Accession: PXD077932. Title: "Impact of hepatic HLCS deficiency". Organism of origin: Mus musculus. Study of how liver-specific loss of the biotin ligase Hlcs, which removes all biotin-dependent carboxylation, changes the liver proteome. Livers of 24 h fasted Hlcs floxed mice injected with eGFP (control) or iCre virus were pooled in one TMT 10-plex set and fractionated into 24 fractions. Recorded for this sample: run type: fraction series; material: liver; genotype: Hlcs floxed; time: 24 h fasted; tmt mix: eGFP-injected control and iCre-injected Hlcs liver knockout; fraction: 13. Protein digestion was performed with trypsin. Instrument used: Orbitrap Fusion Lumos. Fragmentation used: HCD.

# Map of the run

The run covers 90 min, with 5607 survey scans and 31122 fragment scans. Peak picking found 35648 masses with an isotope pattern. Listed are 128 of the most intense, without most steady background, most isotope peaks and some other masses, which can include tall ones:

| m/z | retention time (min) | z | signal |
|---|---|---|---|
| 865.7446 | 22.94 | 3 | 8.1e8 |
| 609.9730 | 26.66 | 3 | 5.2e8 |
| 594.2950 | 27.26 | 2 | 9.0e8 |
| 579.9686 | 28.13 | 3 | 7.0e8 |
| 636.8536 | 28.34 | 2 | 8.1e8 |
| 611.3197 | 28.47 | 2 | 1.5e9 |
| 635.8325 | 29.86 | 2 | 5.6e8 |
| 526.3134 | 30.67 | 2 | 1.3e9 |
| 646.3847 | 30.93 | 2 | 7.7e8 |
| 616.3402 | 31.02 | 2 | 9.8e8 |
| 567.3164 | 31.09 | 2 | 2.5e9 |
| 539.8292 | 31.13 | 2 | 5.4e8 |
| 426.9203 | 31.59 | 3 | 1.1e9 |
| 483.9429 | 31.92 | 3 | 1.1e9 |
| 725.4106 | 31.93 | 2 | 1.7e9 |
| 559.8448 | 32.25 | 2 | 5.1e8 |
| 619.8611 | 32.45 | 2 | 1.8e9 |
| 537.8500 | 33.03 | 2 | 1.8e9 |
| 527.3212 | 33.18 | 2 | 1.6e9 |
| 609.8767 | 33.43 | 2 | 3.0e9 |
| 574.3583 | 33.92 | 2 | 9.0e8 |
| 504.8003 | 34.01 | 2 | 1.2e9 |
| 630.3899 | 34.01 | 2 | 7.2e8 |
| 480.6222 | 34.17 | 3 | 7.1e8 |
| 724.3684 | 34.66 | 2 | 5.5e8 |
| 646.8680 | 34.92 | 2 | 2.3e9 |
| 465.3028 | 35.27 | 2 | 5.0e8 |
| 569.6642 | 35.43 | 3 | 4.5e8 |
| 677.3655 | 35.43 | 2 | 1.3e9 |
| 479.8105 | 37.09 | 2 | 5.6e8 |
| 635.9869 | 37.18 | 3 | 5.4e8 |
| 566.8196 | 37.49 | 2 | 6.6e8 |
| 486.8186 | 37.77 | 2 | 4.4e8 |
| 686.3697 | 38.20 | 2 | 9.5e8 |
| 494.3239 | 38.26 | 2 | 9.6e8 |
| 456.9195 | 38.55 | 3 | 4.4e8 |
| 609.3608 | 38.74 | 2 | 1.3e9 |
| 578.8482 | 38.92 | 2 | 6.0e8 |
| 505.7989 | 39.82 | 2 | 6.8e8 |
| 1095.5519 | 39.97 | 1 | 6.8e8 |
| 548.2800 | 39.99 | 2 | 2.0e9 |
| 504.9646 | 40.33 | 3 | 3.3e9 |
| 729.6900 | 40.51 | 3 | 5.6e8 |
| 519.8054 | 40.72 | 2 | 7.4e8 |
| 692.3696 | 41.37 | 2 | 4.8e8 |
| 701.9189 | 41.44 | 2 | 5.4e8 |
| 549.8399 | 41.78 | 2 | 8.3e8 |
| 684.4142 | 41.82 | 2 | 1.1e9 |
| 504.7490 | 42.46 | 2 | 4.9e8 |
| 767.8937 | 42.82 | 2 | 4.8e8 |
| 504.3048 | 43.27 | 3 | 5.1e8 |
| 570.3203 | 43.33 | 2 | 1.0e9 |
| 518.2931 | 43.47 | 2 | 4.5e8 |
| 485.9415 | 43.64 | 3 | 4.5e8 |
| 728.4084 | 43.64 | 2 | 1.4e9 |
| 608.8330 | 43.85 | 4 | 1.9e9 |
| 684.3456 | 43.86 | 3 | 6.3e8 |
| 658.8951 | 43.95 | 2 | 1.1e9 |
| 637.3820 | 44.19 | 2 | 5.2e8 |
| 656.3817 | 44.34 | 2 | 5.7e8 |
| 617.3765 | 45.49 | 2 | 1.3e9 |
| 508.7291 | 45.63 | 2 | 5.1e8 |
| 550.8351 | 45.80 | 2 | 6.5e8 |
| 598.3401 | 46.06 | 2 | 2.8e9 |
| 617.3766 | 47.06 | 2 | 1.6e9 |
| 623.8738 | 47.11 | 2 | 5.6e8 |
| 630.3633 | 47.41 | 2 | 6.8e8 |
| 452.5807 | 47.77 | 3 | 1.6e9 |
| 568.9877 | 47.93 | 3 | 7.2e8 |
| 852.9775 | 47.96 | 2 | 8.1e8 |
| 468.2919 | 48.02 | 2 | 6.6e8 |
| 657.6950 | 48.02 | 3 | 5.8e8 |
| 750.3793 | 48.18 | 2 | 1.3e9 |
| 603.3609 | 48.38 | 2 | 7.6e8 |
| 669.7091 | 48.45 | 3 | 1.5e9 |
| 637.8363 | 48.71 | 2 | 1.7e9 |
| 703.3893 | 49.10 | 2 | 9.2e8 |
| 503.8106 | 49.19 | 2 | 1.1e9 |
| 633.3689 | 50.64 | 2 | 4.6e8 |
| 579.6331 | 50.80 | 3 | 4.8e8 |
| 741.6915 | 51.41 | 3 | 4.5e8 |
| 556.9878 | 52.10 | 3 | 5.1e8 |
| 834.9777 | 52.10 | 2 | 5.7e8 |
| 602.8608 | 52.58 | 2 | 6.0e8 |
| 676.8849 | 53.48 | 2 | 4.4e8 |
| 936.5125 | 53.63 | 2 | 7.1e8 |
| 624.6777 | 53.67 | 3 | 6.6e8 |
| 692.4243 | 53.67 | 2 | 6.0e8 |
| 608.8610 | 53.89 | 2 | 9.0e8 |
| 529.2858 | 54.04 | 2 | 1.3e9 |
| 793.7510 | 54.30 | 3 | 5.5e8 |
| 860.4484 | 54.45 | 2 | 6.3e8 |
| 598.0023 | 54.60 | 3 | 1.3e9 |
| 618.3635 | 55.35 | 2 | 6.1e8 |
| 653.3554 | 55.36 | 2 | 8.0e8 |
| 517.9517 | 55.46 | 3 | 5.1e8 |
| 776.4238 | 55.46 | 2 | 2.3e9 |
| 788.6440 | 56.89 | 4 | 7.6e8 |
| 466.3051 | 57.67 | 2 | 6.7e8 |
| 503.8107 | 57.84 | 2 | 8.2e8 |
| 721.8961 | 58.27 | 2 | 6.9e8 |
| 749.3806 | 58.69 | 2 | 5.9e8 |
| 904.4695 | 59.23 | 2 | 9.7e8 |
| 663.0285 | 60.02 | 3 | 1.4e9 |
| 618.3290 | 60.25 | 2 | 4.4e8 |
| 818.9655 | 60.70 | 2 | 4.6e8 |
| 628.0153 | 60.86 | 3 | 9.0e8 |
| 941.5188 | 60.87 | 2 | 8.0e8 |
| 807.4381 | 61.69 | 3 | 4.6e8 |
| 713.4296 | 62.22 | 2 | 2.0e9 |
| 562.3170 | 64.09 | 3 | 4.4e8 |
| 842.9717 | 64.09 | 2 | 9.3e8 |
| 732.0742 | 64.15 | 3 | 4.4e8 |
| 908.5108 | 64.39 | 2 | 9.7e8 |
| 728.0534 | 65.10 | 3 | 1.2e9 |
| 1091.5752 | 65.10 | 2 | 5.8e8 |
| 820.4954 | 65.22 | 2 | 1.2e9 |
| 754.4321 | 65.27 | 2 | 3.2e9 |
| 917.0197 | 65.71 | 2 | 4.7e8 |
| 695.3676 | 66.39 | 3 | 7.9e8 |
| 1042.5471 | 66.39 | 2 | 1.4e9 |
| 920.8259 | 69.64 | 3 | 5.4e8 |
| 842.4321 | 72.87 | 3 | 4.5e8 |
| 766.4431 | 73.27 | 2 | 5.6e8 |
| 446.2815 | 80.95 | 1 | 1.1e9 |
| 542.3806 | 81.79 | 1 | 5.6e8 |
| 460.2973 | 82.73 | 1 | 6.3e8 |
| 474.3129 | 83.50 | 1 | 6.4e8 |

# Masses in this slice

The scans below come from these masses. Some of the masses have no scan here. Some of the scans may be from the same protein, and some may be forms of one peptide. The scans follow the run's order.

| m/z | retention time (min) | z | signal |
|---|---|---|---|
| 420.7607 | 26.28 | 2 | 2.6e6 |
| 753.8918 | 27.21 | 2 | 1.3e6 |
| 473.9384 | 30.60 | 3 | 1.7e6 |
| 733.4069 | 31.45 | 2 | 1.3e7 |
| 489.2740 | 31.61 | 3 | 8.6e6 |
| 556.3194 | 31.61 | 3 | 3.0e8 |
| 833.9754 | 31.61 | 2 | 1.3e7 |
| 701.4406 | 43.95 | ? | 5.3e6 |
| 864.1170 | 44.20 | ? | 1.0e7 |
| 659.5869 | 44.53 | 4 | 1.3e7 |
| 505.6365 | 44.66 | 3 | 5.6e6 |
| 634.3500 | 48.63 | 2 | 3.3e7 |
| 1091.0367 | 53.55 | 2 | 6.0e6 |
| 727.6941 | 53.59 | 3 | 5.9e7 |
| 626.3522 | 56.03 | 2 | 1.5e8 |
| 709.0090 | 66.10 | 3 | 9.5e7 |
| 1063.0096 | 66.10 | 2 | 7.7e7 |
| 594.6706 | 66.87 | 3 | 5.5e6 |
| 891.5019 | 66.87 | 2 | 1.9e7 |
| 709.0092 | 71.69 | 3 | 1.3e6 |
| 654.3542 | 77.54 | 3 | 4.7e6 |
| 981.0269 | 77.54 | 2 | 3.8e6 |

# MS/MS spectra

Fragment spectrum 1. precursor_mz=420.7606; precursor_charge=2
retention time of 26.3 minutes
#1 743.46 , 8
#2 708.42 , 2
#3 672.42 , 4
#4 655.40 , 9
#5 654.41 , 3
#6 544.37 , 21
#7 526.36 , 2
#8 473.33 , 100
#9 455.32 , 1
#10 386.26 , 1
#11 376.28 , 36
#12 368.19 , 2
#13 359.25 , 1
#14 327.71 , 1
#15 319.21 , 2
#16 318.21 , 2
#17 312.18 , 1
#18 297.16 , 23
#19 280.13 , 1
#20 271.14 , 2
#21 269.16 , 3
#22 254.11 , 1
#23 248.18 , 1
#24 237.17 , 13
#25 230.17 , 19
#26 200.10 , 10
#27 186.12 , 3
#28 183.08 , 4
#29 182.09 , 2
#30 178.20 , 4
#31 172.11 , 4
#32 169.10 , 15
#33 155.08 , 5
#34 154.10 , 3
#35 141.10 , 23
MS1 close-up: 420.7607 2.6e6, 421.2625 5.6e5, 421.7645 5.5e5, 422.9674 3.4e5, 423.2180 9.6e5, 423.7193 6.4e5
Peptide candidates:
* AAGAPPK(tmt) | strong
Source protein: Protein OS-9 (Os9, Q8K2C7)
Marked peaks:
- y2, 473.33
- y1, 376.28
- internal-AP-CO, 141.10
- internal-AGAP, 297.16
- whole tag, 230.17
- internal-AP, 169.10
- b3, 200.10
- a3, 172.11
- b3-H2O, 182.09
- b4, 271.14
- b5, 368.19
- y1-NH3, 359.25
- y2-H2O, 455.32

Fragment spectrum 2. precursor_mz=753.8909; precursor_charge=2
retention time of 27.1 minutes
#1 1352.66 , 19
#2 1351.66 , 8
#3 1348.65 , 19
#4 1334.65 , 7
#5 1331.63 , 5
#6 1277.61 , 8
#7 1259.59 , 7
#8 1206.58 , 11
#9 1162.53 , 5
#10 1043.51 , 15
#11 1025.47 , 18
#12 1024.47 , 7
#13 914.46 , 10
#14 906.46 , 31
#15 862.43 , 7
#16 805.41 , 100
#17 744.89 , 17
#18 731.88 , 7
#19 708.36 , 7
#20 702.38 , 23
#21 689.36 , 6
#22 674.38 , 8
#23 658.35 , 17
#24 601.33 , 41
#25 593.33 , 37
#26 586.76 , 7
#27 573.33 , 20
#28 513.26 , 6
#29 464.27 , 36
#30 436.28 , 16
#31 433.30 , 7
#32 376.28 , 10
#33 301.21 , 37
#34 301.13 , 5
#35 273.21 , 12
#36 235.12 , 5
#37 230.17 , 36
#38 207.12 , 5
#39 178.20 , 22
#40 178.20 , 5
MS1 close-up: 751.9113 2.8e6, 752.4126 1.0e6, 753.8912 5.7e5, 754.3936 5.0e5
Peptide candidates:
* (tmt)-AYHTPDC(cam)GK(tmt) | very strong
Source protein: Betaine--homocysteine S-methyltransferase 1 (Bhmt, O35490)
Marked peaks:
- y5, 805.41
- b3, 601.33
- y3, 593.33
- b1, 301.21
- whole tag, 230.17
- b2, 464.27
- y6, 906.46
- b4, 702.38
- a3, 573.33
- p-H2O^2+, 744.89
- a2, 436.28
- y7, 1043.51
- a1, 273.21
- y8, 1206.58
- y1, 376.28
- b6, 914.46
- a4, 674.38
- y4, 708.36
- y2, 433.30
- y7-H2O^2+, 513.26
- internal-YH, 301.13

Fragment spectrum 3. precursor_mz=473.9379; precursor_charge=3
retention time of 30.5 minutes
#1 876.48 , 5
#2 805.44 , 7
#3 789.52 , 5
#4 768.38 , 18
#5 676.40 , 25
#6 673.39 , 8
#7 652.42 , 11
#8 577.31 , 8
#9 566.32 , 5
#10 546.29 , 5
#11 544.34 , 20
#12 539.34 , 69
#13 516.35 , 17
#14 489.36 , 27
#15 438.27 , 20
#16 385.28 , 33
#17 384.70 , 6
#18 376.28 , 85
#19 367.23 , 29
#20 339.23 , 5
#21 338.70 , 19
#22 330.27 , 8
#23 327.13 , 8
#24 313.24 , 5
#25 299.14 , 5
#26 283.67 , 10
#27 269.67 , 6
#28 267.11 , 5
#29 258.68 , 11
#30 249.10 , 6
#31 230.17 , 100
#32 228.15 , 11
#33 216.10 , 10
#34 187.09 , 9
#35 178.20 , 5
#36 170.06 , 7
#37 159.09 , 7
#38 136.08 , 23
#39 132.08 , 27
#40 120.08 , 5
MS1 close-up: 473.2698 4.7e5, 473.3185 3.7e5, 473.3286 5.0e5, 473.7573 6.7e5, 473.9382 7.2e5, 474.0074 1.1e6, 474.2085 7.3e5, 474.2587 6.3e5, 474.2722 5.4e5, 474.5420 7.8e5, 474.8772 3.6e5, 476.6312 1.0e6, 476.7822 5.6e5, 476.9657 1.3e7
Peptide candidates:
* (tmt)-HAQSDYLK(tmt) | very strong
Source protein: Syntaxin-16 (Stx16, Q8BVI5)
Marked peaks:
- whole tag, 230.17
- y1, 376.28
- b1, 367.23
- y2, 489.36
- imm. Y, 136.08
- b2, 438.27
- b5, 768.38
- y3, 652.42
- b3^2+, 283.67
- b5^2+, 384.70
- a1, 339.23
- b3, 566.32

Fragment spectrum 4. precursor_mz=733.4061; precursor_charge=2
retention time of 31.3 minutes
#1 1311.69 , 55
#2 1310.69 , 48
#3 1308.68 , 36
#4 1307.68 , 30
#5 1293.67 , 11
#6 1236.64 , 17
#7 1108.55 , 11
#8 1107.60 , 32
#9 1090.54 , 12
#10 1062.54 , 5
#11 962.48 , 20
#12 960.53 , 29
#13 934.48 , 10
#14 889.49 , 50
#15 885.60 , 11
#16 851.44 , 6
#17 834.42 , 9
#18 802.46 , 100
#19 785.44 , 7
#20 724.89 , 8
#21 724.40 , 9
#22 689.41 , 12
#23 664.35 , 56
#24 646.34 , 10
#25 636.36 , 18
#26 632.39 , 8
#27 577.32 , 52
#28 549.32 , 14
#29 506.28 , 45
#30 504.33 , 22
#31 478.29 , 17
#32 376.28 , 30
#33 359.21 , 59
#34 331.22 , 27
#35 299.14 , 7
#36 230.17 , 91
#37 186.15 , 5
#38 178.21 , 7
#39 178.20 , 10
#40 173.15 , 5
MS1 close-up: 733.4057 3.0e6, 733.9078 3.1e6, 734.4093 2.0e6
Peptide candidates:
* (tmt)-EFASP(ox)GQQK(tmt) | strong
Source protein: Voltage-gated monoatomic cation channel TMEM109 (Tmem109, Q3UBX0)
Marked peaks:
- y5, 802.46
- whole tag, 230.17
- b1, 359.21
- b4, 664.35
- b3, 577.32
- y6, 889.49
- b2, 506.28
- y8, 1107.60
- y1, 376.28
- y7, 960.53
- a1, 331.22
- y2, 504.33
- b7, 962.48
- a4, 636.36
- a2, 478.29
- a3, 549.32
- b8, 1090.54
- y4, 689.41
- b4-H2O, 646.34
- a7, 934.48
- p-H2O^2+, 724.40
- b6, 834.42
- y3, 632.39
- p-NH3^2+, 724.89
- internal-P(ox)GQ, 299.14
- y5-NH3, 785.44
- a8, 1062.54

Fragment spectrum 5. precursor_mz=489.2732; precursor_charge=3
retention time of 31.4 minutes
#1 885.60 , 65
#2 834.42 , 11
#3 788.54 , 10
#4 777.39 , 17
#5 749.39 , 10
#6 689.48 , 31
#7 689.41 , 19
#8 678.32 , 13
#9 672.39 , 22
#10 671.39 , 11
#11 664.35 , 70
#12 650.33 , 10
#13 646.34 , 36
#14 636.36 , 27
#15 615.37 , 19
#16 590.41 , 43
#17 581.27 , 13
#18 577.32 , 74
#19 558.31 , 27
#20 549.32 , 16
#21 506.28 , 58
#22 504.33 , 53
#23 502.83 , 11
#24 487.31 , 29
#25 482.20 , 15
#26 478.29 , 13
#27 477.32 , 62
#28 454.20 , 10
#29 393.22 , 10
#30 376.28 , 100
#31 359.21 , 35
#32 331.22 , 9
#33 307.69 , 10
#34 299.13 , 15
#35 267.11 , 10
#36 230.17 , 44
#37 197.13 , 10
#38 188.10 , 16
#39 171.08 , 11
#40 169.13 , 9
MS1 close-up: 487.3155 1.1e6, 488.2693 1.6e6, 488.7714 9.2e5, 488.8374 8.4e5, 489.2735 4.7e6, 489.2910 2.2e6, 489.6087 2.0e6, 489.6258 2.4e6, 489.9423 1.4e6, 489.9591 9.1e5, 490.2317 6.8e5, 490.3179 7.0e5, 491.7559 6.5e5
Same neutral mass as scan 4, in a different charge state and at about the same time. The peaks in common include scan 4's b1, b2, b3, b4, b6, y1, y2 and y4.
Peptide candidates:
* (tmt)-EFASP(ox)GQQK(tmt) | strong
Source protein: Voltage-gated monoatomic cation channel TMEM109 (Tmem109, Q3UBX0)
Marked peaks:
- y1, 376.28
- b3, 577.32
- b4, 664.35
- b2, 506.28
- y2, 504.33
- whole tag, 230.17
- b4-H2O, 646.34
- b1, 359.21
- y2-NH3, 487.31
- a4, 636.36
- y4-NH3, 672.39
- y3-NH3, 615.37
- y4, 689.41
- a3, 549.32
- internal-P(ox)GQ, 299.13
- a2, 478.29
- b6, 834.42
- internal-P(ox)G, 171.08
- y5-NH3^2+, 393.22
- a1, 331.22

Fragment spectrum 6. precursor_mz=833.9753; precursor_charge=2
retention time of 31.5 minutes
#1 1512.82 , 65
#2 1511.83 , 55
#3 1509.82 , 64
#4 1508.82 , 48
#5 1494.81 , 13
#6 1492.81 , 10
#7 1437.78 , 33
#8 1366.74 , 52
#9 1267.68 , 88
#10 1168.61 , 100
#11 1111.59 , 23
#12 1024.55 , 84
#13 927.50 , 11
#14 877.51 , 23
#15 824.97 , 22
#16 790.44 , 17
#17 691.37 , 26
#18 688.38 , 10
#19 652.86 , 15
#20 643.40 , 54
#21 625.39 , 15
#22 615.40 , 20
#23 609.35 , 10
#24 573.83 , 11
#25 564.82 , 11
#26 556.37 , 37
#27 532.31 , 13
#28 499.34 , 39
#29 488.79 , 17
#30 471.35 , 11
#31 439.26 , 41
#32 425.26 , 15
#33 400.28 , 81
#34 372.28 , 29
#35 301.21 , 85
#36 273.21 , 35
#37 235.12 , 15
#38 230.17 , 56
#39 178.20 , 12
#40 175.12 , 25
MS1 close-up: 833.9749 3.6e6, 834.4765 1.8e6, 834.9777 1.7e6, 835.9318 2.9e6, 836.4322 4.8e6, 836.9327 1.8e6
Peptide candidates:
* (tmt)-AVVGSPHVSTASAVR | very strong
Source protein: Probable D-lactate dehydrogenase, mitochondrial (Ldhd, Q7TNG8)
Marked peaks:
- y12, 1168.61
- y13, 1267.68
- b1, 301.21
- y10, 1024.55
- b2, 400.28
- whole tag, 230.17
- b5, 643.40
- y14, 1366.74
- b7^2+, 439.26
- b3, 499.34
- b4, 556.37
- a1, 273.21
- a2, 372.28
- y7, 691.37
- y1, 175.12
- b7, 877.51
- y11, 1111.59
- p-H2O^2+, 824.97
- a5, 615.40
- y8, 790.44
- b8^2+, 488.79
- b12-H2O^2+, 652.86
- internal-PH, 235.12
- b5-H2O, 625.39
- b9^2+, 532.31
- b10-H2O^2+, 573.83
- y9, 927.50
- a3, 471.35
- b11-H2O^2+, 609.35
- b13-H2O^2+, 688.38

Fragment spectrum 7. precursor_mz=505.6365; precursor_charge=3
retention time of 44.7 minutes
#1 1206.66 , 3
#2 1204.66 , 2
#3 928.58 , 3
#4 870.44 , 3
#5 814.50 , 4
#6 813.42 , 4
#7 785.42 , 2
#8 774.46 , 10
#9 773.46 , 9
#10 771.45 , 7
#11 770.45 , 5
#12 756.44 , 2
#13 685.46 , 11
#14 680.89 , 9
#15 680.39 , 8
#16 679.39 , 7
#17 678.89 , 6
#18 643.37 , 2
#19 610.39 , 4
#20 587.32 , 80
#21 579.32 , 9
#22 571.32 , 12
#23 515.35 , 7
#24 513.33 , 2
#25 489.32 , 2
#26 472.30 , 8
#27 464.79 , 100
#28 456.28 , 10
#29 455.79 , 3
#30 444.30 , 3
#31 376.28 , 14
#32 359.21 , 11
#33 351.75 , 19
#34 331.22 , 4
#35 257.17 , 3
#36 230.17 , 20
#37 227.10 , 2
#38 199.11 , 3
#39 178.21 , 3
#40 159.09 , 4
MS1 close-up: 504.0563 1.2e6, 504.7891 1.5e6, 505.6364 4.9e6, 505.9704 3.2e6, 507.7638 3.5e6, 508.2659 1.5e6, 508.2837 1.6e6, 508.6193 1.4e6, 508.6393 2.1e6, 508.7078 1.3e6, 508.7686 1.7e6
Peptide candidates:
* (tmt)-ELDPEGLRK(tmt) | very strong
Source protein: Protein OS-9 (Os9, Q8K2C7)
Marked peaks:
- y6^2+, 464.79
- b3, 587.32
- whole tag, 230.17
- y4^2+, 351.75
- y1, 376.28
- y4-NH3, 685.46
- b1, 359.21
- y6-NH3^2+, 456.28
- b2, 472.30
- y2-NH3, 515.35
- y5-NH3, 814.50
- a1, 331.22
- b5, 813.42
- b6, 870.44
- y6-H2O^2+, 455.79
- a2, 444.30
- y6, 928.58
- internal-PE-CO, 199.11
- internal-PE, 227.10
- a5, 785.42

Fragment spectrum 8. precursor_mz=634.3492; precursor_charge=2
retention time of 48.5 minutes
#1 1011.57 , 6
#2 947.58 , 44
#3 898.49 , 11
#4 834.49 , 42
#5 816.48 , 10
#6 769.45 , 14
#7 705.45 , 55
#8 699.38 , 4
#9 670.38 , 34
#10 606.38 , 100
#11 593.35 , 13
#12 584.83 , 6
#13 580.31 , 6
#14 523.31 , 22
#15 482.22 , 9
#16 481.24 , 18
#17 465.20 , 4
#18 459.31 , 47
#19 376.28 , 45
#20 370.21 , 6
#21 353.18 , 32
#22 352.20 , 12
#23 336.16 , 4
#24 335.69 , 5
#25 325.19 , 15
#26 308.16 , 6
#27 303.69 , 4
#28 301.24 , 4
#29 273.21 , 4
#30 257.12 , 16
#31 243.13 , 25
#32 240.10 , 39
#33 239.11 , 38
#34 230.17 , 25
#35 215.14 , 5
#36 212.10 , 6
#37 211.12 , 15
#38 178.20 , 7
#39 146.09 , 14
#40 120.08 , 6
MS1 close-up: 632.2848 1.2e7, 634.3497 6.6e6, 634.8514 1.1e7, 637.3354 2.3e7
Peptide candidates:
* QQLEVFM(ox)K(tmt) | very strong
Source protein: Betaine--homocysteine S-methyltransferase 1 (Bhmt, O35490)
Marked peaks:
- y3-CH4SO, 606.38
- y4-CH4SO, 705.45
- y2-CH4SO, 459.31
- y1, 376.28
- y6-CH4SO, 947.58
- y5-CH4SO, 834.49
- b2-NH3, 240.10
- b2-H2O, 239.11
- y3, 670.38
- b3-NH3, 353.18
- internal-LE, 243.13
- whole tag, 230.17
- y2, 523.31
- b4-H2O, 481.24
- b2, 257.12
- y4, 769.45
- b3-H2O, 352.20
- y5, 898.49
- b4-NH3, 482.22
- y6, 1011.57
- b5-H2O, 580.31
- b3, 370.21
- imm. F, 120.08
- internal-LE-CO, 215.14

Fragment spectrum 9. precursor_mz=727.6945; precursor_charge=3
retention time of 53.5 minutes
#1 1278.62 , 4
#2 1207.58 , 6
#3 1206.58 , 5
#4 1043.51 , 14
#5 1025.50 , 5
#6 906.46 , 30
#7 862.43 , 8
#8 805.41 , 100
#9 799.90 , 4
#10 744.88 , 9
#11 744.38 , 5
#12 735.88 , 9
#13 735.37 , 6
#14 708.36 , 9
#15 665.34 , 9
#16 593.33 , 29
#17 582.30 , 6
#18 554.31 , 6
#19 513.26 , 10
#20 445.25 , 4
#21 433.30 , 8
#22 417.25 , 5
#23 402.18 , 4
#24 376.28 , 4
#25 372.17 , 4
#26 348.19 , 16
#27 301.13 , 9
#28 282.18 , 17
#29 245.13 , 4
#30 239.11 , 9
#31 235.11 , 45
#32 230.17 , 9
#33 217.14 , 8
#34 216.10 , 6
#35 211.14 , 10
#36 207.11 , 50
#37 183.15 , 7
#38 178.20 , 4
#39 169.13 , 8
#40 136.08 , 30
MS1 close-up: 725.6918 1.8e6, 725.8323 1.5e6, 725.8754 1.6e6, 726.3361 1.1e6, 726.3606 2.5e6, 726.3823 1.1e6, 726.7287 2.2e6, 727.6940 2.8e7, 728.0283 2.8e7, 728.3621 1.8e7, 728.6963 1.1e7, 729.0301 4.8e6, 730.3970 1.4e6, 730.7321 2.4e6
Against scan 2, this peptide measures about 674.29 Da heavier. The peaks in common include scan 2's y1, y2, y3, y4, y5, y6, y7 and y8.
Peptide candidates:
* AYLMSQPLAYHTPDC(cam)GK(tmt) | very strong
Source protein: Betaine--homocysteine S-methyltransferase 1 (Bhmt, O35490)
Marked peaks:
- y5, 805.41
- a2, 207.11
- b2, 235.11
- imm. Y, 136.08
- y6, 906.46
- y3, 593.33
- internal-PLA, 282.18
- b3, 348.19
- y7, 1043.51
- y7-H2O^2+, 513.26
- internal-PL, 211.14
- y11^2+ isotope, 744.88
- internal-YH, 301.13
- y11-H2O^2+ isotope, 735.88
- y4, 708.36
- whole tag, 230.17
- internal-HT, 239.11
- internal-LM-CO, 217.14
- y2, 433.30
- internal-PL-CO, 183.15
- internal-PLAYH, 582.30
- y8 isotope, 1207.58
- internal-SQ, 216.10
- y11-H2O^2+, 735.37
- y11^2+, 744.38
- y7-H2O, 1025.50
- y8, 1206.58
- y1, 376.28
- internal-YHT, 402.18
- internal-PLAY, 445.25
- internal-LM, 245.13
- internal-AYH, 372.17
- y12-NH3^2+, 799.90

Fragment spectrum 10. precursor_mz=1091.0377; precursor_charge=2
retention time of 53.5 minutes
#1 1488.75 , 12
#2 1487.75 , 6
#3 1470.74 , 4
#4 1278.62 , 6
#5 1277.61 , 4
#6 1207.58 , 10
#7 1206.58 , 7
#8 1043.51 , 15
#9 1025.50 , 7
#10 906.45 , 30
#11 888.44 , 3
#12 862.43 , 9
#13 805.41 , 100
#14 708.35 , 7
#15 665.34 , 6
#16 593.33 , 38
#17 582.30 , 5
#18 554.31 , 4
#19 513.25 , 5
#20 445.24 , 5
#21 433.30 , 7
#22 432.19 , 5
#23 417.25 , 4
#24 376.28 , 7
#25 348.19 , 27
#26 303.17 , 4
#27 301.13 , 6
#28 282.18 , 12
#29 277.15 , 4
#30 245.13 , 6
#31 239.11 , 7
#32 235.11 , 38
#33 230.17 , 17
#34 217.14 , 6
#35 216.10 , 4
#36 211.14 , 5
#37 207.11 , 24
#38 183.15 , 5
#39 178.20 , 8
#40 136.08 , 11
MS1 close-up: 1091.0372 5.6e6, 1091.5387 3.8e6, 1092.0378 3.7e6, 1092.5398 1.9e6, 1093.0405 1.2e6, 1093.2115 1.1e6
The same neutral mass as scan 9, at another charge and at about the same time. Shared peaks include scan 9's y1, y2, y3, y4, y5, y6, y7 and y8.
Peptide candidates:
* AYLMSQPLAYHTPDC(cam)GK(tmt) | very strong
Source protein: Betaine--homocysteine S-methyltransferase 1 (Bhmt, O35490)
Marked peaks:
- y5, 805.41
- b2, 235.11
- y3, 593.33
- y6, 906.45
- b3, 348.19
- a2, 207.11
- whole tag, 230.17
- y7, 1043.51
- internal-PLA, 282.18
- imm. Y, 136.08
- y8 isotope, 1207.58
- y8, 1206.58
- y1, 376.28
- y2, 433.30
- y4, 708.35
- internal-HT, 239.11
- y7-H2O, 1025.50
- internal-YH, 301.13
- y11, 1487.75
- internal-LM-CO, 217.14
- y9 isotope, 1278.62
- internal-LM, 245.13
- internal-PL, 211.14
- internal-PLAYH, 582.30
- internal-PL-CO, 183.15
- internal-PLAY, 445.24
- y9, 1277.61
- internal-SQ, 216.10
- internal-YL, 277.15
- y6-H2O, 888.44

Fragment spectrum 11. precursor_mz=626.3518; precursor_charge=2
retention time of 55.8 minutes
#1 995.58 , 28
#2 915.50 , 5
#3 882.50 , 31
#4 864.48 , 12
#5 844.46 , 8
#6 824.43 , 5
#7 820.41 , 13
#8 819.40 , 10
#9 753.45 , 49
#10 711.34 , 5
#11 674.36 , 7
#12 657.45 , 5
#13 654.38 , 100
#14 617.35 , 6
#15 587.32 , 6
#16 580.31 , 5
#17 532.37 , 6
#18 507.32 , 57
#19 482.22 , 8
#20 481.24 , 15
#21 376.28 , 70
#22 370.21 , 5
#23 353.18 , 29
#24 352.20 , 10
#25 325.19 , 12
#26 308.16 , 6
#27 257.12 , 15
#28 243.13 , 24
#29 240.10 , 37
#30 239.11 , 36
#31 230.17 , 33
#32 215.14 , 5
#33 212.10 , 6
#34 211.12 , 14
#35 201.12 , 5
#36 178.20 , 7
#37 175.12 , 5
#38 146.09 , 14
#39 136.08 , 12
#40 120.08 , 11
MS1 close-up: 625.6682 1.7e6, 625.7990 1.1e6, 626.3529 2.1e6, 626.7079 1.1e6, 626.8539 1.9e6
Against scan 8, the neutral mass is about 15.99 Da lighter. The peaks in common include scan 8's b2, b3 and y1. Moved by the same mass: scan 8's y2 to 507.32, y3 to 654.38, y4 to 753.45, y5 to 882.50, y6 to 995.58.
Peptide candidates:
* QQLEVFMK(tmt) | very strong
Source protein: Betaine--homocysteine S-methyltransferase 1 (Bhmt, O35490)
Marked peaks:
- y3, 654.38
- y1, 376.28
- y2, 507.32
- y4, 753.45
- b2-NH3, 240.10
- b2-H2O, 239.11
- whole tag, 230.17
- y5, 882.50
- b3-NH3, 353.18
- y6, 995.58
- internal-LE, 243.13
- b2, 257.12
- b4-H2O, 481.24
- y5-H2O, 864.48
- imm. F, 120.08
- b3-H2O, 352.20
- b4-NH3, 482.22
- p-H2O^2+, 617.35
- b3, 370.21
- internal-LE-CO, 215.14
- b5-H2O, 580.31

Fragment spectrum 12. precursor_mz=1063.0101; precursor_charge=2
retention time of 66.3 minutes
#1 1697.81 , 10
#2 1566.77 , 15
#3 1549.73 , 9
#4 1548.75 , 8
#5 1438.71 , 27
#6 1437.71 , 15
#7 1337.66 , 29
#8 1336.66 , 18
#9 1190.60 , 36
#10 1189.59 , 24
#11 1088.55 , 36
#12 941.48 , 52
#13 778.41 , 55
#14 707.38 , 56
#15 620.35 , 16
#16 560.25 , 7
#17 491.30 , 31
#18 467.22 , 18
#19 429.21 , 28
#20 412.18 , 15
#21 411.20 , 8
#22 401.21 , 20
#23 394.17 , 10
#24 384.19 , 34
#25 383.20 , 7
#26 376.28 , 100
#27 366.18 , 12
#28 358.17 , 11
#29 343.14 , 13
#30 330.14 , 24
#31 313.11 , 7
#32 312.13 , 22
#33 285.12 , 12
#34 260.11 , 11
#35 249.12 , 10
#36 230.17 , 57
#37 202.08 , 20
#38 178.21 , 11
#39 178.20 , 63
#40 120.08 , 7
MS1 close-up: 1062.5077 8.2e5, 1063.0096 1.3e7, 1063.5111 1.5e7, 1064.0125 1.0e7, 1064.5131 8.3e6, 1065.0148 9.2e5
Peptide candidates:
* AGSNVMQTFTFYASEDK(tmt) | very strong
Source protein: Betaine--homocysteine S-methyltransferase 1 (Bhmt, O35490)
Marked peaks:
- y1, 376.28
- whole tag, 230.17
- y4, 707.38
- y5, 778.41
- y6, 941.48
- y7, 1088.55
- y2, 491.30
- y9 isotope, 1337.66
- b5, 429.21
- b4, 330.14
- y8, 1189.59
- b4-H2O, 312.13
- internal-SN, 202.08
- a5, 401.21
- y9, 1336.66
- y3, 620.35
- b5-NH3, 412.18
- y10, 1437.71
- internal-GSNV, 358.17
- internal-MQ, 260.11
- internal-TF, 249.12
- b5-H2O, 411.20
- y11-NH3, 1548.75
- b6, 560.25
- imm. F, 120.08
- b4-NH3, 313.11

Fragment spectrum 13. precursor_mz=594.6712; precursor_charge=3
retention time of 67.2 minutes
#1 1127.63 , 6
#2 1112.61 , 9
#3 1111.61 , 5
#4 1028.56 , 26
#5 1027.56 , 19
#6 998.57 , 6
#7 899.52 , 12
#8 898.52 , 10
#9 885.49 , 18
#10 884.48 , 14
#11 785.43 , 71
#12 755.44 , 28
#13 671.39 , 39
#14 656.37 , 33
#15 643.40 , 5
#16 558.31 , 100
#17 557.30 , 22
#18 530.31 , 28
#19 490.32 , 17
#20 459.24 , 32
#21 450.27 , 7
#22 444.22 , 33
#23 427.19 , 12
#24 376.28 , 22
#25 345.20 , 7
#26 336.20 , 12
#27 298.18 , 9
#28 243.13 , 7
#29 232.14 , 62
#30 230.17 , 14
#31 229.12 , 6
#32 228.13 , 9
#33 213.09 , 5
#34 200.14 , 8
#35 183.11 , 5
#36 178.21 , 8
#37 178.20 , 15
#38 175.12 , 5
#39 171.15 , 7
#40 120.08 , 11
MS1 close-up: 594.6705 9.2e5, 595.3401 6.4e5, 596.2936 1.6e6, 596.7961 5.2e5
Peptide candidates:
* (tmt)-DNVINLEVVLPDGR | very strong
Source protein: Probable D-lactate dehydrogenase, mitochondrial (Ldhd, Q7TNG8)
Marked peaks:
- b3, 558.31
- b5, 785.43
- y2, 232.14
- b4, 671.39
- y4, 444.22
- y6, 656.37
- b2, 459.24
- y7, 755.44
- a3, 530.31
- y5, 557.30
- b7, 1027.56
- whole tag, 230.17
- y8, 884.48
- y4-NH3, 427.19
- b6, 898.52
- internal-IN, 228.13
- internal-IN-CO, 200.14
- b1, 345.20
- internal-LE, 243.13
- internal-EV, 229.12
- y1, 175.12
- y10, 1111.61
- internal-PD, 213.09
- a4, 643.40

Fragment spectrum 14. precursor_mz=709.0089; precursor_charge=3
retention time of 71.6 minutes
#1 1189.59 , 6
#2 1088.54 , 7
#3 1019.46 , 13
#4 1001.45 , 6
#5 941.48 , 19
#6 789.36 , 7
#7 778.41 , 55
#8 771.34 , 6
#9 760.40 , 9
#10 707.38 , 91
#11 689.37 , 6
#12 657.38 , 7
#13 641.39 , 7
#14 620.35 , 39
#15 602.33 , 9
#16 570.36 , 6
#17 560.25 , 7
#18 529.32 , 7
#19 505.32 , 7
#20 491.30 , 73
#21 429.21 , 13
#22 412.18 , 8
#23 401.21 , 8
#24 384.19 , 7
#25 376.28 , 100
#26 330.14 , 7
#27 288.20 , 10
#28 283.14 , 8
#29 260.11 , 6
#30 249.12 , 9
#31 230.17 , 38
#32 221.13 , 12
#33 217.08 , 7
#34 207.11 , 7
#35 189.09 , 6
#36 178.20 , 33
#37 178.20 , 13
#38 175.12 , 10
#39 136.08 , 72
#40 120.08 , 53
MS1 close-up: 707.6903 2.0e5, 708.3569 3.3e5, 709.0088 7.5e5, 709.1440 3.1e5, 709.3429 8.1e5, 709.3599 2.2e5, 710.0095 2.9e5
Same neutral mass as scan 12, in a different charge state, but 5 min later. The peaks in common include that scan's y1, y2, y3, y4, y5, y6, y7 and y8.
Peptide candidates:
* AGSNVMQTFTFYASEDK(tmt) | very strong
Source protein: Betaine--homocysteine S-methyltransferase 1 (Bhmt, O35490)
Marked peaks:
- y1, 376.28
- y4, 707.38
- y2, 491.30
- imm. Y, 136.08
- y5, 778.41
- imm. F, 120.08
- y3, 620.35
- whole tag, 230.17
- y6, 941.48
- b10-H2O, 1019.46
- b5, 429.21
- internal-TF-CO, 221.13
- internal-TF, 249.12
- y5-H2O, 760.40
- y3-H2O, 602.33
- b5-NH3, 412.18
- a5, 401.21
- b6, 560.25
- b4, 330.14
- y7, 1088.54
- b8, 789.36
- internal-SE, 217.08
- y4-H2O, 689.37
- internal-MQ, 260.11
- y8, 1189.59
- b8-H2O, 771.34
- internal-SE-CO, 189.09

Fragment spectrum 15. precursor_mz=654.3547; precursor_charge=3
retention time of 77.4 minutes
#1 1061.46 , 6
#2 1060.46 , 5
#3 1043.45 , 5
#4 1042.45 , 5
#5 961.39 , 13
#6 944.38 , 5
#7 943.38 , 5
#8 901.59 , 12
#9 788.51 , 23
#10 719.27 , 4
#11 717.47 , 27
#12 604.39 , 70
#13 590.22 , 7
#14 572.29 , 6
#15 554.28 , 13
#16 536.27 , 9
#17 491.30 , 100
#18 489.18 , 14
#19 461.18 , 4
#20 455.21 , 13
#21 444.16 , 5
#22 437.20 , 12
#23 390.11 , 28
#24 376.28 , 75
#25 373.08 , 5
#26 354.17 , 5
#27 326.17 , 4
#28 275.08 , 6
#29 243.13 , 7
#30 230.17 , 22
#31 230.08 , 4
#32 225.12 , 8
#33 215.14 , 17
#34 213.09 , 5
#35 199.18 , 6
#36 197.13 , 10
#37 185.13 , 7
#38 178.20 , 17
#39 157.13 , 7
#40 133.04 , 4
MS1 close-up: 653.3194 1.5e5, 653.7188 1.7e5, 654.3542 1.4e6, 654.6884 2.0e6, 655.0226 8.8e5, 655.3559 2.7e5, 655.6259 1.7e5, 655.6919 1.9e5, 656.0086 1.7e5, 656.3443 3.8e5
Peptide candidates:
* ELETVC(cam)NDVLALLDK(tmt) | very strong
Source protein: 14-3-3 protein eta (Ywhah, P68510)
Marked peaks:
- y2, 491.30
- y1, 376.28
- y3, 604.39
- internal-C(cam)ND, 390.11
- y4, 717.47
- y5, 788.51
- whole tag, 230.17
- a2, 215.14
- internal-VC(cam)ND, 489.18
- b4-H2O, 455.21
- b8, 961.39
- b5-H2O, 554.28
- y6, 901.59
- b2-H2O, 225.12
- b2, 243.13
- internal-LA-CO, 157.13
- internal-LA, 185.13
- internal-C(cam)N, 275.08
- b9 isotope, 1061.46
- b5, 572.29
- b9-H2O isotope, 1043.45
- b3-H2O, 354.17
- b9-H2O, 1042.45
- b8-H2O isotope, 944.38
- b9, 1060.46
- b8-H2O, 943.38
- imm. C(cam), 133.04
- internal-ND, 230.08

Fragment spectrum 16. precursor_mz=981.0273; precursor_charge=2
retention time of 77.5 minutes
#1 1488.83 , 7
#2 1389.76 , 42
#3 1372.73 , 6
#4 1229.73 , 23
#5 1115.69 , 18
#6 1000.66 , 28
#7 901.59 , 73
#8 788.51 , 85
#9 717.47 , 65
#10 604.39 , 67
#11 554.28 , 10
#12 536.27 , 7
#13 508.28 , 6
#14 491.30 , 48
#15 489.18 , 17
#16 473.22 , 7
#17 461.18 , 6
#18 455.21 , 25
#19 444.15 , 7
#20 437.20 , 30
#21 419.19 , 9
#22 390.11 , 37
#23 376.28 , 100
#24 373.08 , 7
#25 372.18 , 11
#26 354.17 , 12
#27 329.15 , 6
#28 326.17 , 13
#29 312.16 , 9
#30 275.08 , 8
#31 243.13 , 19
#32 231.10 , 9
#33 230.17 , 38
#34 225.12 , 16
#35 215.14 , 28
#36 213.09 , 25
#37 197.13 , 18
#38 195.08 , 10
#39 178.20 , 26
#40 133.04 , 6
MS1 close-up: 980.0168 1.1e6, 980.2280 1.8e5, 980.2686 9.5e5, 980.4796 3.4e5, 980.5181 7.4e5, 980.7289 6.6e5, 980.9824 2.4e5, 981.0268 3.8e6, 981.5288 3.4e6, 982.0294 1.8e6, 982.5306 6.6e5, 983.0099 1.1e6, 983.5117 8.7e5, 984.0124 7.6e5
Same neutral mass as scan 15, in a different charge state and at about the same time. Shared peaks include that scan's b2, y1, y2, y3, y4, y5 and y6.
Peptide candidates:
* ELETVC(cam)NDVLALLDK(tmt) | very strong
Source protein: 14-3-3 protein eta (Ywhah, P68510)
Marked peaks:
- y1, 376.28
- y5, 788.51
- y6, 901.59
- y3, 604.39
- y4, 717.47
- y2, 491.30
- y10, 1389.76
- whole tag, 230.17
- internal-C(cam)ND, 390.11
- y7, 1000.66
- a2, 215.14
- internal-ET-H2O, 213.09
- b4-H2O, 455.21
- y9, 1229.73
- b2, 243.13
- y8, 1115.69
- internal-VC(cam)ND, 489.18
- b2-H2O, 225.12
- b3-H2O, 354.17
- b3, 372.18
- b5-H2O, 554.28
- internal-ET, 231.10
- internal-C(cam)N, 275.08
- y11, 1488.83
- b4, 473.22
- y10-NH3, 1372.73
- internal-NDV, 329.15
- imm. C(cam), 133.04

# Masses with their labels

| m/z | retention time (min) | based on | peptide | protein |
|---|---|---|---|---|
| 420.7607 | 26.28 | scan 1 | AAGAPPK(tmt) | Os9 |
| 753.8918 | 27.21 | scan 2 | (tmt)-AYHTPDC(cam)GK(tmt) | Bhmt |
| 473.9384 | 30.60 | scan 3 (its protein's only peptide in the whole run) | (tmt)-HAQSDYLK(tmt) | Stx16 (rests on one peptide) |
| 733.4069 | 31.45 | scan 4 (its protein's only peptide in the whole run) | (tmt)-EFASP(ox)GQQK(tmt) | Tmem109 (rests on one peptide) |
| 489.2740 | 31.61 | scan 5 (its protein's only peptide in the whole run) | (tmt)-EFASP(ox)GQQK(tmt) | Tmem109 (rests on one peptide) |
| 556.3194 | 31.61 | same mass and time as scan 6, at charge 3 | (tmt)-AVVGSPHVSTASAVR | Ldhd |
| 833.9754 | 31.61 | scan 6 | (tmt)-AVVGSPHVSTASAVR | Ldhd |
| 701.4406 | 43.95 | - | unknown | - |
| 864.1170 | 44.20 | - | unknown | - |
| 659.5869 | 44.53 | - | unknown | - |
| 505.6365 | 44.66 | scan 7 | (tmt)-ELDPEGLRK(tmt) | Os9 |
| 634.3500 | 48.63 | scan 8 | QQLEVFM(ox)K(tmt) | Bhmt |
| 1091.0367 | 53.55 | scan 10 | AYLMSQPLAYHTPDC(cam)GK(tmt) | Bhmt |
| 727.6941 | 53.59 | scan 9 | AYLMSQPLAYHTPDC(cam)GK(tmt) | Bhmt |
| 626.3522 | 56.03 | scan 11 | QQLEVFMK(tmt) | Bhmt |
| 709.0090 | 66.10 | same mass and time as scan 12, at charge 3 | AGSNVMQTFTFYASEDK(tmt) | Bhmt |
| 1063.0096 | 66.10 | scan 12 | AGSNVMQTFTFYASEDK(tmt) | Bhmt |
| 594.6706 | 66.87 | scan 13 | (tmt)-DNVINLEVVLPDGR | Ldhd |
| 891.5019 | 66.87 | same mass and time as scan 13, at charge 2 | (tmt)-DNVINLEVVLPDGR | Ldhd |
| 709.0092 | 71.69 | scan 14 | AGSNVMQTFTFYASEDK(tmt) | Bhmt |
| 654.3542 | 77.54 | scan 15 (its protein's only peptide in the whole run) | ELETVC(cam)NDVLALLDK(tmt) | Ywhah (rests on one peptide) |
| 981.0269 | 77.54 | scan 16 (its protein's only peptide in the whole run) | ELETVC(cam)NDVLALLDK(tmt) | Ywhah (rests on one peptide) |

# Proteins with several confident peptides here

- Scans 1 and 7: 2 peptides of Protein OS-9 (Os9, Q8K2C7). These scans cover residues 289-295 and 479-487 of its 672 residues.
- Scans 2, 8, 9, 10, 11, 12 and 14: 4 peptides of Betaine--homocysteine S-methyltransferase 1 (Bhmt, O35490). These scans cover residues 66-82, 143-150 and 242-258 of its 407 residues.
- Scans 6 and 13: 2 peptides of Probable D-lactate dehydrogenase, mitochondrial (Ldhd, Q7TNG8). These scans cover residues 37-51 and 185-198 of its 484 residues.